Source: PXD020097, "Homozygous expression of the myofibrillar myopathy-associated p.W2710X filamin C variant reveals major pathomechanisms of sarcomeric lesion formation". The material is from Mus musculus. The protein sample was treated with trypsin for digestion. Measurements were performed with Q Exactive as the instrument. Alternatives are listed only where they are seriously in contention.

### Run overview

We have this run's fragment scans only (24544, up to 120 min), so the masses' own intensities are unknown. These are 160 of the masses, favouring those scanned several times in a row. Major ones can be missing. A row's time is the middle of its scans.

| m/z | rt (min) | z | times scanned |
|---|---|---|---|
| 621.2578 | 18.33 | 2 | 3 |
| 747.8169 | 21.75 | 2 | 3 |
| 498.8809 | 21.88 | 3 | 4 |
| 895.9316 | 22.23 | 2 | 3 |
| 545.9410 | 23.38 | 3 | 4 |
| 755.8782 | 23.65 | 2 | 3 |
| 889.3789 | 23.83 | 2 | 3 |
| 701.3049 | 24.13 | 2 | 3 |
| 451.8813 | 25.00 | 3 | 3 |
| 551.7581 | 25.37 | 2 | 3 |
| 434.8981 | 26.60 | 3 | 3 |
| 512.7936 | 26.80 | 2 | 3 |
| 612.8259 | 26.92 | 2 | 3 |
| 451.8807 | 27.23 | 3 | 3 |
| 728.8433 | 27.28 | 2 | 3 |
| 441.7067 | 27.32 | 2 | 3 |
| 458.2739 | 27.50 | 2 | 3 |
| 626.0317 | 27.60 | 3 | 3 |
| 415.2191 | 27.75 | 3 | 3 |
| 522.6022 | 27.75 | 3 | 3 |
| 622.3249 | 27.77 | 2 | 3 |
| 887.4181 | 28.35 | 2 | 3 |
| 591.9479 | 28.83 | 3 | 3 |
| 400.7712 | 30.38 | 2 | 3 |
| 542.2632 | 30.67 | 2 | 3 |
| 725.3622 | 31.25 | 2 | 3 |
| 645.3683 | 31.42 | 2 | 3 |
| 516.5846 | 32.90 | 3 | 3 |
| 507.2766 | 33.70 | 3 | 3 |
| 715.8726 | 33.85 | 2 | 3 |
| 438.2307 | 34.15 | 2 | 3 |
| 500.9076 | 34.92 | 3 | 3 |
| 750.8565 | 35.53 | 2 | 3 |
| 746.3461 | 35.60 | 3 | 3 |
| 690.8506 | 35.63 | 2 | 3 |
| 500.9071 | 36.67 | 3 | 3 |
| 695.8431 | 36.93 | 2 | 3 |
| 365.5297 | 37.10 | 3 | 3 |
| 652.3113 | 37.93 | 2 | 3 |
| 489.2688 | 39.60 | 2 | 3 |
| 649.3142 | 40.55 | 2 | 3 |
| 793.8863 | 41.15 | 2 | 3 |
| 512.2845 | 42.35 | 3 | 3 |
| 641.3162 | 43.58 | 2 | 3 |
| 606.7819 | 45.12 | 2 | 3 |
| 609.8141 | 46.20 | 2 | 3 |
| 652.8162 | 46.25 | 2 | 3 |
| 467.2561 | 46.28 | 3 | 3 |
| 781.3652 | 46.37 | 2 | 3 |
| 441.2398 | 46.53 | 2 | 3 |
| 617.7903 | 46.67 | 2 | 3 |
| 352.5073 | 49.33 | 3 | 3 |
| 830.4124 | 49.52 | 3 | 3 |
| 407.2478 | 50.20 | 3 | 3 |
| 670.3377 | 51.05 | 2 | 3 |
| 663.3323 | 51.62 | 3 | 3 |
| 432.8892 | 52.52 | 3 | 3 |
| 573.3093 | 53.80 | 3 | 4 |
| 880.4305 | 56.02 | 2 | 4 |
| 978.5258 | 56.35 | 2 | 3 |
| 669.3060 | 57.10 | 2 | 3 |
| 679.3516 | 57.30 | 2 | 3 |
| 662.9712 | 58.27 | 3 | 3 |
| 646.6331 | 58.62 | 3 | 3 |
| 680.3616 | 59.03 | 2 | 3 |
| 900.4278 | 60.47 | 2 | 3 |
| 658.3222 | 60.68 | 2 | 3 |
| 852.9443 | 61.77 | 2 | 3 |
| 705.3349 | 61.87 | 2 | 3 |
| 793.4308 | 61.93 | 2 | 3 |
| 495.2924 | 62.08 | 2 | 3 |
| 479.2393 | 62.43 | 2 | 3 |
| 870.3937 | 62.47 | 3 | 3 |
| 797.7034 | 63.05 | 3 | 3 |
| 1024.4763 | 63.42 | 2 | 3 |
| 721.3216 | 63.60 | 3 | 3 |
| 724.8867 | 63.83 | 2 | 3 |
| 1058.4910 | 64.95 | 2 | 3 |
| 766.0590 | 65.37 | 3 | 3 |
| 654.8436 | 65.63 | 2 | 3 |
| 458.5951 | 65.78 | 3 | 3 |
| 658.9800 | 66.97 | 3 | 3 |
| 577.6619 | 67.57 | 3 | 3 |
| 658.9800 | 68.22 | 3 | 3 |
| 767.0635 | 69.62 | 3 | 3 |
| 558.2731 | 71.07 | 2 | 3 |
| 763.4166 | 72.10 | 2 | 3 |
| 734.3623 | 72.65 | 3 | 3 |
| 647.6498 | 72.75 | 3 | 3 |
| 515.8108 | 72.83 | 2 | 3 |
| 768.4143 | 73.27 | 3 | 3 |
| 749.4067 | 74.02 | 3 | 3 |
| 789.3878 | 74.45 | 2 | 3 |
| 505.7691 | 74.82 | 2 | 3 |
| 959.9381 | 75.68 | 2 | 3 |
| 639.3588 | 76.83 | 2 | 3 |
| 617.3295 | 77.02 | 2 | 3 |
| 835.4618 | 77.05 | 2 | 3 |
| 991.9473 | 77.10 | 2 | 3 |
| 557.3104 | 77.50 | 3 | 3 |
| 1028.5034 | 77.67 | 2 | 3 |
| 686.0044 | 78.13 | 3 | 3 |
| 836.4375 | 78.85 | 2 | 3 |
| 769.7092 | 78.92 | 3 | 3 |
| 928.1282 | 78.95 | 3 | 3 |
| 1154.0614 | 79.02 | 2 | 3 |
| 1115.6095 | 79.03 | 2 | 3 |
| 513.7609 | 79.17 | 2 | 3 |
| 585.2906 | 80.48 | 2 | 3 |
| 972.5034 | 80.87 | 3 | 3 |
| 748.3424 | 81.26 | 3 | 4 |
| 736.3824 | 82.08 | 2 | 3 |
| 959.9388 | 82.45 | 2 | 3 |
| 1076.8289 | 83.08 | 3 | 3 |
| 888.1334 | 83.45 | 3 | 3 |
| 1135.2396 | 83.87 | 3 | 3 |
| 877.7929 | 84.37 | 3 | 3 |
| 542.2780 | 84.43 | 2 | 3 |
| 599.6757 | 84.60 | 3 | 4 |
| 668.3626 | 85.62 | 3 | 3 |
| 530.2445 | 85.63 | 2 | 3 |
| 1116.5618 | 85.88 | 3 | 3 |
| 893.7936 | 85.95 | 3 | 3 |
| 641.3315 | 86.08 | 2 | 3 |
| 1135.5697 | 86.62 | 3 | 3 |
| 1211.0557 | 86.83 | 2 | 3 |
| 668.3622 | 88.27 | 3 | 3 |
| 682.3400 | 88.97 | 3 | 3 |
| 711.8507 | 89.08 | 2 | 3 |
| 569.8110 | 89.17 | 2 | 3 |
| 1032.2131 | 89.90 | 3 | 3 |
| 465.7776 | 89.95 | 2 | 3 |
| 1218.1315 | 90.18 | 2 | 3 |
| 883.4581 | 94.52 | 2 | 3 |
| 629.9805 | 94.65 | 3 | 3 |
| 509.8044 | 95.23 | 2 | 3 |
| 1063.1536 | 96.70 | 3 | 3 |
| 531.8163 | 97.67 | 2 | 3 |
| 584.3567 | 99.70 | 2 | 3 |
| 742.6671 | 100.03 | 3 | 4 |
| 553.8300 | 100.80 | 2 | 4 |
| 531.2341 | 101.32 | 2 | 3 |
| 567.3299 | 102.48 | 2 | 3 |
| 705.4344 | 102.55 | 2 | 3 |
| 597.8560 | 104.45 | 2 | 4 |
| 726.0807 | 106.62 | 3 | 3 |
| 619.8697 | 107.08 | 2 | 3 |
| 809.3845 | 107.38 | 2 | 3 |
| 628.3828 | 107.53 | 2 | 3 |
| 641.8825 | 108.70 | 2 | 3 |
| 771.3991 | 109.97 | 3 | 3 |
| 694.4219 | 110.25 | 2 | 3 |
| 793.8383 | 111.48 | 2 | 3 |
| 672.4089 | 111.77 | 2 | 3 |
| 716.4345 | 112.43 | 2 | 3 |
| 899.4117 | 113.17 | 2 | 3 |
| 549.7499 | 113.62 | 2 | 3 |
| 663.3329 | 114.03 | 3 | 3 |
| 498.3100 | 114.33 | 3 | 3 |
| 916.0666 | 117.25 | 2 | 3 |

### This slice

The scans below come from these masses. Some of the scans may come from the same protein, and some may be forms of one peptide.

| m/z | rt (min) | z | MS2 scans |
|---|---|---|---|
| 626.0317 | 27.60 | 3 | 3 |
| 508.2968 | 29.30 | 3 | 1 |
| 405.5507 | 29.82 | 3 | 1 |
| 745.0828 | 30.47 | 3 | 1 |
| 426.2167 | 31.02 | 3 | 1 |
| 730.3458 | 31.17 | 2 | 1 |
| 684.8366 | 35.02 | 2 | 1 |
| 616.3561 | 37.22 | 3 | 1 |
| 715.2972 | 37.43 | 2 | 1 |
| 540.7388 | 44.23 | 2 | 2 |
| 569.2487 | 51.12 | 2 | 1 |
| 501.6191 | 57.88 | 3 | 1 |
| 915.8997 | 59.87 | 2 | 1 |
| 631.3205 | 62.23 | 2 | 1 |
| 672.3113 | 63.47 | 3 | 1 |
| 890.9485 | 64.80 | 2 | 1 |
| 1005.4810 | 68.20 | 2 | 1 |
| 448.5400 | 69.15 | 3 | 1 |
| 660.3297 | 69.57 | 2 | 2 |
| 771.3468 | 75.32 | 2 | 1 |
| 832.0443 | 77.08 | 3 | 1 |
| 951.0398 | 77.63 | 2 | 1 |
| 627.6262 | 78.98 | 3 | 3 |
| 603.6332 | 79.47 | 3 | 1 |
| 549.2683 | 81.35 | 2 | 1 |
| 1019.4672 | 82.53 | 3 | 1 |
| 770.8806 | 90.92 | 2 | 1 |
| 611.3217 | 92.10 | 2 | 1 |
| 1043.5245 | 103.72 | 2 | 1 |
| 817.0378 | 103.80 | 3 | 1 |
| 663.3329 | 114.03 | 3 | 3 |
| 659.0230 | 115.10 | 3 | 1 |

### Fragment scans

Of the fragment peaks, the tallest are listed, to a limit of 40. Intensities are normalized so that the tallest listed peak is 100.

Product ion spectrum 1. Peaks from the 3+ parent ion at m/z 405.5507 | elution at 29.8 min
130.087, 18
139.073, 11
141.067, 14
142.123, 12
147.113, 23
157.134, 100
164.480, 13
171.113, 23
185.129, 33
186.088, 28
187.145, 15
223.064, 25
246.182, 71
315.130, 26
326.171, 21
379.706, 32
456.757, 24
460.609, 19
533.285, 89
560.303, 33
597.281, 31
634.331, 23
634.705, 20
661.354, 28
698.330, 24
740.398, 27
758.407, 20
Fragment assignments: 130.087 y1-17, 147.113 y1, 157.134 a2, 171.113 internal LG, 185.129 b2, 186.088 internal NA, 246.182 y2, 315.130 internal NAE, 379.706 y7^2, 560.303 y5, 661.354 y6, 740.398 y7-18, 758.407 y7
Likeliest peptide: ALGTNPTNAEVK
Confidence: very strong

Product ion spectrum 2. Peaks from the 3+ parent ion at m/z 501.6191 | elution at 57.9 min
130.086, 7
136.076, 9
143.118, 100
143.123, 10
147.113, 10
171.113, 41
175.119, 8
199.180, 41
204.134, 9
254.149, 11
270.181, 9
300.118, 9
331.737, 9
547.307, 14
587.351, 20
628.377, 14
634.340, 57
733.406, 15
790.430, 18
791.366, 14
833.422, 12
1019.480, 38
Fragment assignments: 130.086 y1-17, 143.118 a2, 147.113 y1, 171.113 b2, 204.134 y2, 270.181 internal VGI, 547.307 y5, 634.340 y6, 733.406 y7, 790.430 y8
Likeliest peptide: AVGIVATTGVSTEIGK
Confidence: strong

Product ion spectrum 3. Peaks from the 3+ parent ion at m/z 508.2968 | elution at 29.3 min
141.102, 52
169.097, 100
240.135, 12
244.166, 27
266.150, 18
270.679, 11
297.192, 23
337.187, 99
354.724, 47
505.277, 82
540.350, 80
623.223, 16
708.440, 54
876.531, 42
Fragment assignments: 141.102 internal AP-28, 169.097 internal AP, 240.135 b3, 244.166 y2, 266.150 internal PAP, 270.679 y5^2, 297.192 internal PAK, 337.187 internal APAP, 354.724 y7^2, 505.277 internal PAPAPA, 540.350 y5, 708.440 y7, 876.531 y9
Likeliest peptide: AAPAPAPAPAPAPAKPK
Confidence: strong

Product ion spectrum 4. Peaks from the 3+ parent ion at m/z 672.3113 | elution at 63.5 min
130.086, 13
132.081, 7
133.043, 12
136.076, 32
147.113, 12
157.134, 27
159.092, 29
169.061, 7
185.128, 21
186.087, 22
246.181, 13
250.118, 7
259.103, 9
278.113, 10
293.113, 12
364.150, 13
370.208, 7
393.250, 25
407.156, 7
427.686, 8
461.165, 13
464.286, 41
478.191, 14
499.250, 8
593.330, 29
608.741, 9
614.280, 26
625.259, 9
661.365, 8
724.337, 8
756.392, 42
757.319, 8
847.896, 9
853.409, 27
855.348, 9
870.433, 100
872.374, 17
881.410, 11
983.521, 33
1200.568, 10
Fragment assignments: 130.086 y1-17, 133.043 imm. C(cam), 136.076 imm. Y, 147.113 y1, 157.134 a2, 185.128 b2, 186.087 internal GQ, 246.181 y2, 250.118 internal NY-28, 259.103 internal SNG, 278.113 internal NY, 293.113 internal YE, 364.150 internal YEA, 370.208 b4, 393.250 y3, 407.156 internal NYE, 464.286 y4, 478.191 internal NYEA, 499.250 b5, 593.330 y5, 614.280 b6, 756.392 y6, 853.409 y7-17, 855.348 b9-17, 870.433 y7, 872.374 b9, 983.521 y8, 1200.568 y10
Likeliest peptide: LAGQEDSNGC[Carbamidomethyl]INYEAFVK
Confidence: very strong

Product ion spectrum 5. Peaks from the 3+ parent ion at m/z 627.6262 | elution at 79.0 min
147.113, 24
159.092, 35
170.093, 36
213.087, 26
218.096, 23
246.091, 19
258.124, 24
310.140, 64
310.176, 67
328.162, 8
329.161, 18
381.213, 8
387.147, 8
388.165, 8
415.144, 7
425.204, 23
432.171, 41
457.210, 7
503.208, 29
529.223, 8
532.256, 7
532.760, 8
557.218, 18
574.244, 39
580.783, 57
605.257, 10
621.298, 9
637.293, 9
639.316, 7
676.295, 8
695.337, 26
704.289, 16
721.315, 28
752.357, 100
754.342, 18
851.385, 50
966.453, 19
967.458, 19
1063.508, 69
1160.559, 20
Fragment assignments: 147.113 y1, 159.092 imm. W, 213.087 internal PD, 218.096 a2, 246.091 b2, 258.124 internal WA, 310.140 internal PPD, 310.176 y2, 328.162 internal VGGN, 329.161 internal WAA, 415.144 b3-17, 425.204 y3, 432.171 b3, 457.210 internal FPPD, 503.208 b4, 532.256 y10^2, 532.760 y10^2 13C, 557.218 b5-17, 574.244 b5, 580.783 y11^2, 695.337 y6, 704.289 b6-17, 721.315 b6, 752.357 y7, 966.453 y9, 967.458 y9 13C, 1063.508 y10, 1160.559 y11
Likeliest peptide: NMWAAFPPDVGGNVDYK
Confidence: very strong

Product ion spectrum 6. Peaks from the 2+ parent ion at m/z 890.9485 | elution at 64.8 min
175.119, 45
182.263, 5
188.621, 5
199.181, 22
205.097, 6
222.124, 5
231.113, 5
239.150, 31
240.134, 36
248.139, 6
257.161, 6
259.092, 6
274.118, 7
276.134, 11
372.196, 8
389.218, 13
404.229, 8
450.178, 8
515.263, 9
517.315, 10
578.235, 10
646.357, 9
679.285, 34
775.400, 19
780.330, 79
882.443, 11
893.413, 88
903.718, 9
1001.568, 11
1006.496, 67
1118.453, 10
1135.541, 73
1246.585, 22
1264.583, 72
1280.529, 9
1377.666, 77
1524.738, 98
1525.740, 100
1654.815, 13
Fragment assignments: 175.119 y1, 239.150 b2-18, 240.134 b2-17, 248.139 internal QF-28, 257.161 b2, 259.092 internal EE, 276.134 internal QF, 389.218 internal QFL, 404.229 b3, 450.178 y3, 517.315 b4, 578.235 y4, 646.357 b5, 679.285 y5, 775.400 b6, 780.330 y6, 882.443 p-17^2, 893.413 y7, 1001.568 b8, 1006.496 y8, 1135.541 y9, 1264.583 y10, 1377.666 y11, 1524.738 y12, 1525.740 y12 13C
Likeliest peptide: KQFLEELLTTQC[Carbamidomethyl]DR
Confidence: very strong

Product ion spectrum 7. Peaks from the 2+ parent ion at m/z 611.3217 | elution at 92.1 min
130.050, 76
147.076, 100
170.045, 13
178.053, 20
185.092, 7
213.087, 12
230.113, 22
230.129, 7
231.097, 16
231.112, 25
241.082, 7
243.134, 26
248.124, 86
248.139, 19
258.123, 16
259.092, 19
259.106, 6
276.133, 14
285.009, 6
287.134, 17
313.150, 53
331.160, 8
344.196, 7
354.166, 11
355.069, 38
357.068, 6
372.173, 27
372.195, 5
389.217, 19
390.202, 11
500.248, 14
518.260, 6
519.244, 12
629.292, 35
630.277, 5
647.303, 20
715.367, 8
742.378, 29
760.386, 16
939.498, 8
Fragment assignments: 130.050 y1-17, 147.076 y1, 230.113 y2-18, 231.097 y2-17, 241.082 internal EE-18, 243.134 internal LE, 248.124 y2, 248.139 a2, 258.123 b2-18, 259.092 internal EE, 259.106 b2-17, 276.133 b2, 331.160 y3-18, 354.166 internal LEE-18, 372.173 internal LEE, 372.195 b3-17, 389.217 b3, 390.202 internal FLE, 500.248 b4-18, 518.260 b4, 519.244 internal FLEE, 629.292 b5-18, 630.277 b5-17, 647.303 b5, 742.378 b6-18, 760.386 b6
Likeliest peptide: QFLEELLTTQ
Confidence: very strong

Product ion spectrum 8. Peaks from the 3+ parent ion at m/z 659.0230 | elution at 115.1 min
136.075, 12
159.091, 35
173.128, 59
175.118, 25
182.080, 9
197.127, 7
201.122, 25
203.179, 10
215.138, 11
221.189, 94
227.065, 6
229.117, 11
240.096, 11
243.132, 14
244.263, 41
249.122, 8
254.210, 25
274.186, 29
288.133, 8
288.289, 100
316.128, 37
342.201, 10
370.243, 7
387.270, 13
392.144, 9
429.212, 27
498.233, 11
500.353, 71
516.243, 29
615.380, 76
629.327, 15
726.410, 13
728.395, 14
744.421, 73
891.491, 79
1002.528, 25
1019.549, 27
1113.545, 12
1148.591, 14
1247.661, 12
Fragment assignments: 159.091 imm. W, 173.128 a2, 175.118 y1, 201.122 b2, 215.138 internal EL-28, 229.117 internal VE, 243.132 internal EL, 274.186 y2, 288.133 internal WE-28, 316.128 internal WE, 342.201 internal ELV, 370.243 y3-17, 387.270 y3, 392.144 internal FED, 429.212 internal LWE, 498.233 b4-18, 500.353 y4, 516.243 b4, 615.380 y5, 629.327 b5, 726.410 y6-18, 728.395 b6, 744.421 y6, 891.491 y7, 1002.528 y8-17, 1019.549 y8, 1148.591 y9, 1247.661 y10
Likeliest peptide: SLWELVVEQFEDLLVR
Confidence: very strong

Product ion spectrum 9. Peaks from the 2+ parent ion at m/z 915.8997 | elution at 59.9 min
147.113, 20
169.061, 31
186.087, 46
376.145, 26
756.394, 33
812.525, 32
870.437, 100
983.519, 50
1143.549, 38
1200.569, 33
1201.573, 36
Relative to scan 4, the neutral mass is about 184.13 Da lighter. The peaks in common include scan 4's y1, y6, y7, y8 and y10. Shifted by that mass: scan 4's b4 to 186.087 (b2 here).
Fragment assignments: 147.113 y1, 169.061 b2-17, 186.087 b2, 756.394 y6, 870.437 y7, 983.519 y8, 1143.549 y9, 1200.569 y10, 1201.573 y10 13C
Likeliest peptide: GQEDSNGC[Carbamidomethyl]INYEAFVK
Confidence: strong

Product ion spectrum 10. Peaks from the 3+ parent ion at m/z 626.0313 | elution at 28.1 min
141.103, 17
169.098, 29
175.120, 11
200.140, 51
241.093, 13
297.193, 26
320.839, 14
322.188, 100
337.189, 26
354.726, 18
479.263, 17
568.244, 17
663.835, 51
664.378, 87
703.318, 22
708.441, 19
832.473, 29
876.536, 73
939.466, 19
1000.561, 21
Fragment assignments: no ion series assigned
Likeliest peptide: none found

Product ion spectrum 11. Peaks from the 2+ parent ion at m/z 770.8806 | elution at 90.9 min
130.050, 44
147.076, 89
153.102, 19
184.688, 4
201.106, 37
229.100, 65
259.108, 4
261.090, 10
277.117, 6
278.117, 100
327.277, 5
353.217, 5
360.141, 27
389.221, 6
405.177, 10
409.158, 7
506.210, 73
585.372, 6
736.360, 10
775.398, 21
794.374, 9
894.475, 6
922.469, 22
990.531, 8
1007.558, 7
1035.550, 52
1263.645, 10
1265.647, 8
Fragment assignments: 130.050 y1-17, 147.076 y1, 201.106 internal PM-28, 229.100 internal PM, 259.108 internal EF-18, 261.090 y2-17, 277.117 internal EF, 278.117 y2, 353.217 b3-18, 360.141 internal PMM, 389.221 internal QFL, 405.177 internal FEQ, 409.158 y3, 506.210 y4, 775.398 b6, 894.475 a7, 922.469 b7, 1007.558 a8, 1035.550 b8, 1263.645 b10
Likeliest peptide: KIEFEQFLPMMQ
Confidence: very strong

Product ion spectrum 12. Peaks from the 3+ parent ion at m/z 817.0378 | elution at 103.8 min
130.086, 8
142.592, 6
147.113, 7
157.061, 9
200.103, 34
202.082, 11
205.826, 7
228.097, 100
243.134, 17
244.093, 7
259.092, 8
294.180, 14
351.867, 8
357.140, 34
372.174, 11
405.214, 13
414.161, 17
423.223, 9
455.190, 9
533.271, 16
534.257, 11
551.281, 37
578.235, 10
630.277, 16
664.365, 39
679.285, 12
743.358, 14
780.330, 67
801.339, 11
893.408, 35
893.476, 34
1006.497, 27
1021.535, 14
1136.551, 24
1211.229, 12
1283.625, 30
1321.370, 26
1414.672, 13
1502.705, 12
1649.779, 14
Fragment assignments: 130.086 y1-17, 147.113 y1, 157.061 b2, 200.103 a3, 202.082 internal SN, 228.097 b3, 244.093 internal DQ, 294.180 y2, 357.140 b4, 405.214 y3-18, 414.161 b5, 423.223 y3, 533.271 y4-18, 534.257 y4-17, 551.281 y4, 664.365 y5, 801.339 b9, 893.476 y7, 1021.535 y8, 1136.551 y9, 1283.625 y10, 1414.672 y11
Likeliest peptide: [Formyl]-AGAEGSSNVFSMFDQTQIQEFK
Confidence: strong

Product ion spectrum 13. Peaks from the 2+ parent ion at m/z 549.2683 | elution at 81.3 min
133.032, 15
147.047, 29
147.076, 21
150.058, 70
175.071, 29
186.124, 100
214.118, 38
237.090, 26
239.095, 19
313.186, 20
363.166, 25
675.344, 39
Fragment assignments: 147.076 internal SS-28, 150.058 y1, 175.071 internal SS, 186.124 a2, 214.118 b2, 237.090 y2, 313.186 b3, 363.166 internal SQF, 675.344 b6
Likeliest peptide: NVVSQFVSSM
Confidence: very strong

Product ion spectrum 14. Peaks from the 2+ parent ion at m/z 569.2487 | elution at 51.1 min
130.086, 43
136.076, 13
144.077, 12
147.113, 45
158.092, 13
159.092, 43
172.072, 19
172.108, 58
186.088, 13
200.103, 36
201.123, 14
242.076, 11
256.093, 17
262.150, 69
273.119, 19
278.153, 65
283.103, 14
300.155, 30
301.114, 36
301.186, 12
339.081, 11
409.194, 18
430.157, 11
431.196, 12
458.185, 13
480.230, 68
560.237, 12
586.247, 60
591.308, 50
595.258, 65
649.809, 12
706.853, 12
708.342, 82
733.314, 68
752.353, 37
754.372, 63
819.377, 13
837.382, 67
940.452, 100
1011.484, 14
Fragment assignments: 130.086 y1-17, 144.077 a1, 147.113 y1, 172.072 b1, 273.119 a2, 278.153 y2, 283.103 b2-18, 300.155 internal LDA, 301.114 b2, 409.194 y3, 430.157 b3, 431.196 internal LDAM, 480.230 y4, 595.258 y5, 708.342 y6, 819.377 y7-18, 837.382 y7
Likeliest peptide: [Carbamidomethyl]-NEELDAMMK
Confidence: strong

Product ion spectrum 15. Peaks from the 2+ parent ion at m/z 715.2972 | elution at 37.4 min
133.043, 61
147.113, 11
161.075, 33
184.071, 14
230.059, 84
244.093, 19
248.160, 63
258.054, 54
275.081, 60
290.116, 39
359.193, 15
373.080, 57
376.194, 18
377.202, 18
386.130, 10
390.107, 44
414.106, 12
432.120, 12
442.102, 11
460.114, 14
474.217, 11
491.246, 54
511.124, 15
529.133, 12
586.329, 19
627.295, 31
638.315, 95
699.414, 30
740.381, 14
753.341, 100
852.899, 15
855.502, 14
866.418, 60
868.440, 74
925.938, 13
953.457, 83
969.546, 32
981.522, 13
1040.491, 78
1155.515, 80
Fragment assignments: 133.043 a1, 147.113 y1, 244.093 internal NE, 248.160 y2, 258.054 b2-17, 275.081 b2, 359.193 y3-18, 373.080 b3-17, 377.202 y3, 390.107 b3, 460.114 b4-17, 474.217 y4-17, 491.246 y4, 638.315 y5, 753.341 y6, 866.418 y7, 953.457 y8, 1040.491 y9, 1155.515 y10
Likeliest peptide: C[Carbamidomethyl]NDSSLDFNETK
Confidence: very strong

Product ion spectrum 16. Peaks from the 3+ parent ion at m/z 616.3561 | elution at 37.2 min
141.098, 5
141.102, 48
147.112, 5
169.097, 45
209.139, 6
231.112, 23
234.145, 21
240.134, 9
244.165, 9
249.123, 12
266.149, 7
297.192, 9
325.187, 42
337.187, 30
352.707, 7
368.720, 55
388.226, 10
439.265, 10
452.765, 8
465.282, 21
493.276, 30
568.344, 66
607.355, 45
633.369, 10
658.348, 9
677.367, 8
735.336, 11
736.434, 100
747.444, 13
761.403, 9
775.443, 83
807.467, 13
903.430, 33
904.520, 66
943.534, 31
Fragment assignments: 141.102 internal PA-28, 147.112 y1, 169.097 internal PA, 240.134 internal PAA, 244.165 y2, 266.149 internal PAP, 297.192 b3, 325.187 internal PAK[Formyl], 337.187 internal APAP, 352.707 b8^2, 368.720 y7^2, 388.226 b9^2, 439.265 b5, 452.765 y9^2, 493.276 internal PAPAK[Formyl], 568.344 y5, 607.355 b7, 736.434 y7, 775.443 b9, 807.467 y8, 904.520 y9, 943.534 b11
Likeliest peptide: KPAAAPAPAPAPAPAPAK[Formyl]PK
Confidence: strong

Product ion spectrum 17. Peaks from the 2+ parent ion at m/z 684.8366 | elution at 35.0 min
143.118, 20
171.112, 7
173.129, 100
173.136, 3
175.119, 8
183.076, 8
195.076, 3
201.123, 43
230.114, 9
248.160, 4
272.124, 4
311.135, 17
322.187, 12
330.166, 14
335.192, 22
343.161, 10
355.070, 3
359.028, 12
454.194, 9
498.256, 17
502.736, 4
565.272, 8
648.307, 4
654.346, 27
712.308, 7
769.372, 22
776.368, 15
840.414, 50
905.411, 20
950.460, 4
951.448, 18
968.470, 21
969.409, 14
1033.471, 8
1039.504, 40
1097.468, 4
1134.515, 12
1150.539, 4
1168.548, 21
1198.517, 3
Fragment assignments: 173.129 a2, 201.123 b2, 248.160 y2, 272.124 internal DK[Formyl], 330.166 b3, 335.192 y3, 343.161 internal ADK[Formyl], 498.256 y4, 654.346 y5, 769.372 y6, 840.414 y7, 950.460 y8-18, 951.448 y8-17, 968.470 y8, 1039.504 y9, 1150.539 y10-18, 1168.548 y10
Likeliest peptide: SLEAQADK[Formyl]YSTK
Confidence: strong

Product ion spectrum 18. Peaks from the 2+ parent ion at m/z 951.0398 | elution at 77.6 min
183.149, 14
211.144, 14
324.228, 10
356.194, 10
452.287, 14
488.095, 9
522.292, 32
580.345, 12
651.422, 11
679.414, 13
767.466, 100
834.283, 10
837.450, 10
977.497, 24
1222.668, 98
Fragment assignments: 183.149 a2, 211.144 b2, 324.228 b3, 356.194 internal QGAV, 452.287 b4, 522.292 internal PPVLD, 580.345 b6, 651.422 a7, 679.414 b7, 767.466 y7, 1222.668 y12
Likeliest peptide: PLLQGAVPAASEPPVLDVK
Confidence: strong

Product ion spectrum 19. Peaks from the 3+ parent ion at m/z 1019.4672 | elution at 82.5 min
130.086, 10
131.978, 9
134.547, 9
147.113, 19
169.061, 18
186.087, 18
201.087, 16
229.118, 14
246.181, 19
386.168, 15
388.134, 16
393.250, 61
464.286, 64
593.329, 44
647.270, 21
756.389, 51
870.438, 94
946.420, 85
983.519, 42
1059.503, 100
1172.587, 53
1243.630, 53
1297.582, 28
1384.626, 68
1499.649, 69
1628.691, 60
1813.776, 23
Compared with scan 4, this peptide measures about 1041.47 Da heavier. The peaks in common include scan 4's y1, y2, y3, y4, y5, y6, y7 and y8.
Fragment assignments: 130.086 y1-17, 147.113 y1, 186.087 internal GQ, 201.087 internal EA, 229.118 internal EV, 246.181 y2, 386.168 internal AGQE, 388.134 internal EEE, 393.250 y3, 464.286 y4, 593.329 y5, 647.270 b5, 756.389 y6, 870.438 y7, 946.420 b8, 983.519 y8, 1059.503 b9, 1172.587 b10, 1243.630 b11, 1297.582 y11, 1384.626 y12, 1499.649 y13, 1628.691 y14, 1813.776 y16
Likeliest peptide: MKEEEVEALLAGQEDSN[Ammonia-loss]GC[Carbamidomethyl]INYEAFVK
Confidence: moderate

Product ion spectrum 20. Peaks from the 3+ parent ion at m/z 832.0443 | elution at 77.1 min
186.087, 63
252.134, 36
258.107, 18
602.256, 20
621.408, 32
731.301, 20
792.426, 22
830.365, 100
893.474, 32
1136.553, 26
Fragment assignments: 186.087 b2, 258.107 internal QE, 731.301 b8, 792.426 y6, 830.365 b9, 893.474 y7, 1136.553 y9
Likeliest peptide: [Carbamidomethyl]-AGAEGSSNVFSM[Oxidation]FDQTQIQEFK
Confidence: very weak

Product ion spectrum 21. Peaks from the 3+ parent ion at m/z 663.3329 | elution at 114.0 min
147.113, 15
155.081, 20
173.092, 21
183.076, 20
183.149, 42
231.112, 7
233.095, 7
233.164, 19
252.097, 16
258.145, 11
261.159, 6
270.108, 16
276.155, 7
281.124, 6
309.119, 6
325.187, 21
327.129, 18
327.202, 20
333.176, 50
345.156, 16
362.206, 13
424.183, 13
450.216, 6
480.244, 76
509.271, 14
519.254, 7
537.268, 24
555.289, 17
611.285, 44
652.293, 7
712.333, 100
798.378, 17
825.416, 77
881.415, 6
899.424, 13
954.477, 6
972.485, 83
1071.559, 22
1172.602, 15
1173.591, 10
Fragment assignments: 147.113 y1, 155.081 internal GP, 173.092 a2, 183.076 b2-18, 233.095 internal TM, 233.164 internal FL-28, 258.145 y2-18, 261.159 internal FL, 270.108 b3-18, 276.155 y2, 325.187 internal PIN, 327.129 b4-18, 333.176 y3, 362.206 internal FLT, 424.183 b5-18, 480.244 y4, 537.268 b6-18, 611.285 y5, 652.293 b7-17, 712.333 y6, 798.378 b8-18, 825.416 y7, 899.424 b9-18, 954.477 y8-18, 972.485 y8, 1071.559 y9, 1172.602 y10
Likeliest peptide: EASGPINFTVFLTMFGEK
Confidence: very strong

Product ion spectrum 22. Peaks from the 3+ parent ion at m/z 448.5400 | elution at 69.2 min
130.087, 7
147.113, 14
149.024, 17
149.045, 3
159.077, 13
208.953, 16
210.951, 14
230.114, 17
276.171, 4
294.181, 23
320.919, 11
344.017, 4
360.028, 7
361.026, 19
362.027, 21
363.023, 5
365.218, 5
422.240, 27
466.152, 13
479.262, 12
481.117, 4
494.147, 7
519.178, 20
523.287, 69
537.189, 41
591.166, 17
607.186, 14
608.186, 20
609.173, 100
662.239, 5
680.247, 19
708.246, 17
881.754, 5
Fragment assignments: 130.087 y1-17, 147.113 y1, 159.077 internal TG, 230.114 internal TGA, 276.171 y2-18, 294.181 y2, 365.218 y3, 422.240 y4, 466.152 a5, 481.117 internal D[Cation:Al]PED, 494.147 b5, 523.287 y5, 591.166 b6-18, 609.173 b6, 680.247 a7, 708.246 b7
Likeliest peptide: GADPEDVITGAFK plus an aluminium ion in place of three protons (+23.958 Da), site not determined
Confidence: strong

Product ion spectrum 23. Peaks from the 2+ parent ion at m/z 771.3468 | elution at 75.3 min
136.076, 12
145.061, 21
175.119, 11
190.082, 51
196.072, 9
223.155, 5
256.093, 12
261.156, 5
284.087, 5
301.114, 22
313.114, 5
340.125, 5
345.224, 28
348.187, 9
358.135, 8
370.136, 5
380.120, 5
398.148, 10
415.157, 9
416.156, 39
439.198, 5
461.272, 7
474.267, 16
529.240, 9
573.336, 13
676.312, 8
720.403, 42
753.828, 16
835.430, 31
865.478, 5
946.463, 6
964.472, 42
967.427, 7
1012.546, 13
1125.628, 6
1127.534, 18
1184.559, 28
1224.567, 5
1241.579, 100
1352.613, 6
Fragment assignments: 136.076 imm. Y, 145.061 a1, 175.119 y1, 284.087 b2-17, 301.114 b2, 340.125 b3-18, 345.224 y3, 358.135 b3, 415.157 b4, 474.267 y4, 573.336 y5, 676.312 y12-18^2, 720.403 y6, 835.430 y7, 946.463 y8-18, 964.472 y8, 1127.534 y9, 1184.559 y10, 1241.579 y11, 1352.613 y12-17
Likeliest peptide: [Carbamidomethyl]-DQGGYEDFVEGLR
Confidence: weak
Other contenders: D[Carbamidomethyl]QGGYEDFVEGLR - very weak
These differ only in where the modification sits.

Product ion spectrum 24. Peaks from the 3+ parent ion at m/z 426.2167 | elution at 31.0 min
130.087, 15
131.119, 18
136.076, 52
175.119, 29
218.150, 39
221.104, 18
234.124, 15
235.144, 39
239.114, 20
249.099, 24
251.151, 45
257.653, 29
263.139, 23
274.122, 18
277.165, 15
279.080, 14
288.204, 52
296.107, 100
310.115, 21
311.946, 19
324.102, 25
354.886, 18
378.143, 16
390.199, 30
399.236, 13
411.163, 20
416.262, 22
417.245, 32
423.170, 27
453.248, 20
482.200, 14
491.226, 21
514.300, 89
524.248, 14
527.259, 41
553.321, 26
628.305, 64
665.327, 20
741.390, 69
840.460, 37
Fragment assignments: 130.087 y1-17, 136.076 imm. Y, 218.150 y2, 274.122 b2, 310.115 internal HGD, 390.199 y4, 411.163 internal THGD, 423.170 internal C[Carbamidomethyl]YV, 527.259 y5, 628.305 y6, 741.390 y7, 840.460 y8
Likeliest peptide: IC[Carbamidomethyl]YVITHGDAK
Confidence: very strong

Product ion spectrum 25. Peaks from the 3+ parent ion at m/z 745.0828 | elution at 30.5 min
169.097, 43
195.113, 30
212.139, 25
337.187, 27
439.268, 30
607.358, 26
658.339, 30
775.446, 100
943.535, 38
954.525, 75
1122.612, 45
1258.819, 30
Fragment assignments: 169.097 internal PA, 337.187 internal APAP, 439.268 b5, 607.358 b7, 658.339 y5, 775.446 b9, 943.535 b11, 954.525 y8, 1122.612 y10
Likeliest peptide: KPAAAPAPAPAPAPAPAKPK[Formyl]EEK
Confidence: very weak

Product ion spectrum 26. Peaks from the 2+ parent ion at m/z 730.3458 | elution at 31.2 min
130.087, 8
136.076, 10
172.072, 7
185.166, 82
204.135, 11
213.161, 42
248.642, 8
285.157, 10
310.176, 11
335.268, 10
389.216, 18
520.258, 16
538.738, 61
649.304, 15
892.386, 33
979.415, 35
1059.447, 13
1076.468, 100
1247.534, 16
Fragment assignments: no ion series assigned
Likeliest peptide: no reliable match

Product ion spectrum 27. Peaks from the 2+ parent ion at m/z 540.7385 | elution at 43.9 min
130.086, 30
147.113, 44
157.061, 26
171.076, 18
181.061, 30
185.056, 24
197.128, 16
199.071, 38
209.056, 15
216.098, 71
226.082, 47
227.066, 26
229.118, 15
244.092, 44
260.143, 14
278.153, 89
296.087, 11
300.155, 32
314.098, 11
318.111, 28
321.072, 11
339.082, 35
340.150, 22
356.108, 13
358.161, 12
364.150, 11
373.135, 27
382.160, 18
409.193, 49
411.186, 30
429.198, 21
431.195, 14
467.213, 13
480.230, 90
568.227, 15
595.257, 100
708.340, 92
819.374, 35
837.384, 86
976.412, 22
Against scan 14, this peptide measures about 57.02 Da lighter. The peaks in common include that scan's y1, y2, y3, y4, y5, y6 and y7. Moved by the same mass: that scan's b2 to 244.092, b3 to 373.135.
Fragment assignments: 130.086 y1-17, 147.113 y1, 216.098 a2, 226.082 b2-18, 227.066 b2-17, 229.118 internal LD, 244.092 b2, 260.143 y2-18, 278.153 y2, 300.155 internal LDA, 318.111 internal DAM, 340.150 internal ELD-18, 356.108 b3-17, 358.161 internal ELD, 373.135 b3, 409.193 y3, 429.198 internal ELDA, 431.195 internal LDAM, 480.230 y4, 595.257 y5, 708.340 y6, 819.374 y7-18, 837.384 y7
Likeliest peptide: NEELDAMMK
Confidence: very strong

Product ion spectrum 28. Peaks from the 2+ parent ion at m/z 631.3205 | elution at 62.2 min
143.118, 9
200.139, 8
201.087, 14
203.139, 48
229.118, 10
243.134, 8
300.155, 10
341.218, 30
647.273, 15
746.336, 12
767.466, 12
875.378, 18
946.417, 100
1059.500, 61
Fragment assignments: 201.087 internal EA, 203.139 y2, 229.118 internal EV, 300.155 internal VEA, 647.273 b5, 746.336 b6, 875.378 b7, 946.417 b8, 1059.500 b9
Likeliest peptide: MKEEEVEALLA
Confidence: very strong

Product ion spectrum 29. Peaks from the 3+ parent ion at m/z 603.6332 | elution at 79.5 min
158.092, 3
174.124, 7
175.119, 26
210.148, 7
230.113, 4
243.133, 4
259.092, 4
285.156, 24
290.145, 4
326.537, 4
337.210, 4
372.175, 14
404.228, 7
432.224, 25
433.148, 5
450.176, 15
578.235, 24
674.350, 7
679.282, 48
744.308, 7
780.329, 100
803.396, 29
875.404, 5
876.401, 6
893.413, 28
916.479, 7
Compared with scan 6, this peptide measures about 28.00 Da heavier. The peaks in common include scan 6's y1, y3, y4, y5, y6 and y7. Moved by the same mass: that scan's b2 to 285.156, b3 to 432.224, b5 to 674.350, b6 to 803.396.
Fragment assignments: 158.092 y1-17, 175.119 y1, 230.113 internal TQ, 243.133 internal LE, 259.092 internal EE, 285.156 b2, 290.145 y2, 372.175 internal LEE, 404.228 a3, 432.224 b3, 433.148 y3-17, 450.176 y3, 578.235 y4, 674.350 b5, 679.282 y5, 780.329 y6, 803.396 b6, 875.404 y7-18, 893.413 y7, 916.479 b7
Likeliest peptide: K[Formyl]QFLEELLTTQC[Carbamidomethyl]DR
Confidence: moderate
Other contenders: [Formyl]-KQFLEELLTTQC[Carbamidomethyl]DR - very weak
These differ only in where the modification sits.

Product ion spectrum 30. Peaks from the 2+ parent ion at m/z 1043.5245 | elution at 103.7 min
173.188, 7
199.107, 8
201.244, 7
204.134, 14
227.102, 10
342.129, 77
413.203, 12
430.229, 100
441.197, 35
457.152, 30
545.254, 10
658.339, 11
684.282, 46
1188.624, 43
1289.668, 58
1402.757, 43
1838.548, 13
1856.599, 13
Fragment assignments: 199.107 internal PE-28, 204.134 y2, 227.102 internal PE, 342.129 internal DPE, 413.203 y4-17, 430.229 y4, 441.197 internal PEDV, 457.152 internal DPED, 545.254 y5, 658.339 y6, 684.282 b7, 1188.624 y11, 1289.668 y12, 1402.757 y13
Likeliest peptide: GADPEDVITGAFK[Formyl]VLDPEGK
Confidence: weak

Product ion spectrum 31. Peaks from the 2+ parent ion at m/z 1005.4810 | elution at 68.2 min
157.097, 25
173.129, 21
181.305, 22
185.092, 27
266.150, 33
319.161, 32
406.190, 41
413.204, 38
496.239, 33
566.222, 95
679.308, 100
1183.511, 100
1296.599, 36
Fragment assignments: 157.097 internal PS-28, 173.129 a2, 185.092 internal PS, 319.161 y2, 406.190 y3, 413.204 internal PSVE, 566.222 y4, 679.308 y5, 1183.511 y10, 1296.599 y11
Likeliest peptide: SLPSVETLGC[Carbamidomethyl]TSVIC[Carbamidomethyl]SD[Carbamidomethyl]K
Confidence: very weak

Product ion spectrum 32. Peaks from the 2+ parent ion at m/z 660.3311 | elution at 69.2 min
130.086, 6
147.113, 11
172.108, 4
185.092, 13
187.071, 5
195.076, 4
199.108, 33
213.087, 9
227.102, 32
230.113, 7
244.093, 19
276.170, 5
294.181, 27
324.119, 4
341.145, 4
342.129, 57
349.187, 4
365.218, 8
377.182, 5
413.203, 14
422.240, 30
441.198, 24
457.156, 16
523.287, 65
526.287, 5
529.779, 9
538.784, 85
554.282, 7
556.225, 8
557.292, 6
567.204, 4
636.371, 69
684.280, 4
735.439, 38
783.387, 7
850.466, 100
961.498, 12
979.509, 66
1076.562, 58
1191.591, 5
Relative to scan 22, the neutral mass is about 23.95 Da lighter. Recurring here: that scan's y1, y2, y3, y4 and y5. Moved by the same mass: that scan's b7 to 684.280.
Fragment assignments: 130.086 y1-17, 147.113 y1, 185.092 internal DP-28, 187.071 internal AD, 199.108 internal PE-28, 213.087 internal DP, 227.102 internal PE, 230.113 internal TGA, 244.093 b3, 276.170 y2-18, 294.181 y2, 324.119 internal DPE-18, 341.145 b4, 342.129 internal DPE, 365.218 y3, 377.182 internal TGAF, 422.240 y4, 441.198 internal PEDV, 457.156 internal DPED, 523.287 y5, 529.779 y10-18^2, 538.784 y10^2, 554.282 internal PEDVI, 567.204 b6-18, 636.371 y6, 684.280 b7, 735.439 y7, 850.466 y8, 961.498 y9-18, 979.509 y9, 1076.562 y10, 1191.591 y11
Likeliest peptide: GADPEDVITGAFK
Confidence: strong

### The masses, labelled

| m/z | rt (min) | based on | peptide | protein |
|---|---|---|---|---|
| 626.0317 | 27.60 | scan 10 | unlabelled | - |
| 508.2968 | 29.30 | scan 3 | AAPAPAPAPAPAPAKPK | Myl1 |
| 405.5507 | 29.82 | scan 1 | ALGTNPTNAEVK | Myl1 |
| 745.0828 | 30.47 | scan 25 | KPAAAPAPAPAPAPAPAKPK[Formyl]EEK (only a guess) | Myl1, if the peptide is right |
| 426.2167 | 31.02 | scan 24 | IC[Carbamidomethyl]YVITHGDAK | Myl11 |
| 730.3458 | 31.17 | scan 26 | unlabelled | - |
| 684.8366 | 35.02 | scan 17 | SLEAQADK[Formyl]YSTK | Tpm2 |
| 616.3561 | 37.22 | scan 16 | KPAAAPAPAPAPAPAPAK[Formyl]PK | Myl1 |
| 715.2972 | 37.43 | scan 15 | C[Carbamidomethyl]NDSSLDFNETK | Atp2a1 |
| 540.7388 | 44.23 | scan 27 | NEELDAMMK | Myl11 |
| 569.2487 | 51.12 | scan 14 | [Carbamidomethyl]-NEELDAMMK | Myl11 |
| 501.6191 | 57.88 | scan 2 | AVGIVATTGVSTEIGK | Atp2a1 |
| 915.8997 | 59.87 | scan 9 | GQEDSNGC[Carbamidomethyl]INYEAFVK | Myl1 (or a close relative) |
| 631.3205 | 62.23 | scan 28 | MKEEEVEALLA | Myl1 |
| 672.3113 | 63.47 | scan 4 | LAGQEDSNGC[Carbamidomethyl]INYEAFVK | Myl1 |
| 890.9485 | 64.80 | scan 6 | KQFLEELLTTQC[Carbamidomethyl]DR | Myl11 |
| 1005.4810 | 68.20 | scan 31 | SLPSVETLGC[Carbamidomethyl]TSVIC[Carbamidomethyl]SD[Carbamidomethyl]K (only a guess) | Atp2a1 (or a close relative), if the peptide is right |
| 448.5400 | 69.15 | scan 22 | GADPEDVITGAFK + an aluminium ion in place of three protons (+23.958 Da) (site open) | Myl11 |
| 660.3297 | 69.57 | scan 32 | GADPEDVITGAFK | Myl11 |
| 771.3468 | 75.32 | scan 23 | [Carbamidomethyl]-DQGGYEDFVEGLR (uncertain) | Myl1, if the peptide is right |
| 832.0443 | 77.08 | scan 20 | [Carbamidomethyl]-AGAEGSSNVFSM[Oxidation]FDQTQIQEFK (only a guess) | Myl11, if the peptide is right |
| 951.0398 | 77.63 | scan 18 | PLLQGAVPAASEPPVLDVK | Uqcrfs1 |
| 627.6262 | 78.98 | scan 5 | NMWAAFPPDVGGNVDYK | Myl11 |
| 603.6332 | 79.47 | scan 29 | K[Formyl]QFLEELLTTQC[Carbamidomethyl]DR (site uncertain) | Myl11 |
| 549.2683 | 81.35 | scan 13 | NVVSQFVSSM | Uqcrfs1 |
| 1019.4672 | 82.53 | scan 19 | MKEEEVEALLAGQEDSN[Ammonia-loss]GC[Carbamidomethyl]INYEAFVK (uncertain) | Myl1, if the peptide is right |
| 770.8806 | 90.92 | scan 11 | KIEFEQFLPMMQ | Myl1 |
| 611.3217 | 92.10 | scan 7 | QFLEELLTTQ | Myl11 |
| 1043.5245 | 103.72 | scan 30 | GADPEDVITGAFK[Formyl]VLDPEGK (only a guess) | Myl11, if the peptide is right |
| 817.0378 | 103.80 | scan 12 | [Formyl]-AGAEGSSNVFSMFDQTQIQEFK | Myl11 |
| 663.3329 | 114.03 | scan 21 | EASGPINFTVFLTMFGEK | Myl11 |
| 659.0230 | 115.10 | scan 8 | SLWELVVEQFEDLLVR | Atp2a1 (or a close relative) |

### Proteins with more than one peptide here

- Scans 1, 3, 4, 9, 11, 16 and 28: 7 peptides of Myosin light chain 1/3, skeletal muscle isoform (Myl1, P05977). These scans cover residues 9-28, 75-86, 101-112 and 157-183 of its 188 residues. 1 of the peptides could also come from a close relative. Scans 19, 23 and 25 may belong here too.
- Scans 2, 8 and 15: 3 peptides of Sarcoplasmic/endoplasmic reticulum calcium ATPase 1 (Atp2a1, Q8R429). These scans cover residues 48-63, 219-234 and 420-431 of its 994 residues. 1 of the peptides could also come from a close relative. Scan 31 may belong here too.
- Scans 5, 6, 7, 12, 14, 21, 22, 24, 27, 29 and 32: 8 peptides of Myosin regulatory light chain 11 (Myl11, P97457). These scans cover residues 10-31, 64-90, 93-105, 117-130, 138-154 and 156-166 of its 169 residues. Scans 20 and 30 may belong here too.
- Scans 13 and 18: 2 peptides of Cytochrome b-c1 complex subunit Rieske, mitochondrial (Uqcrfs1, Q9CR68). These scans cover residues 28-46 and 131-140 of its 274 residues.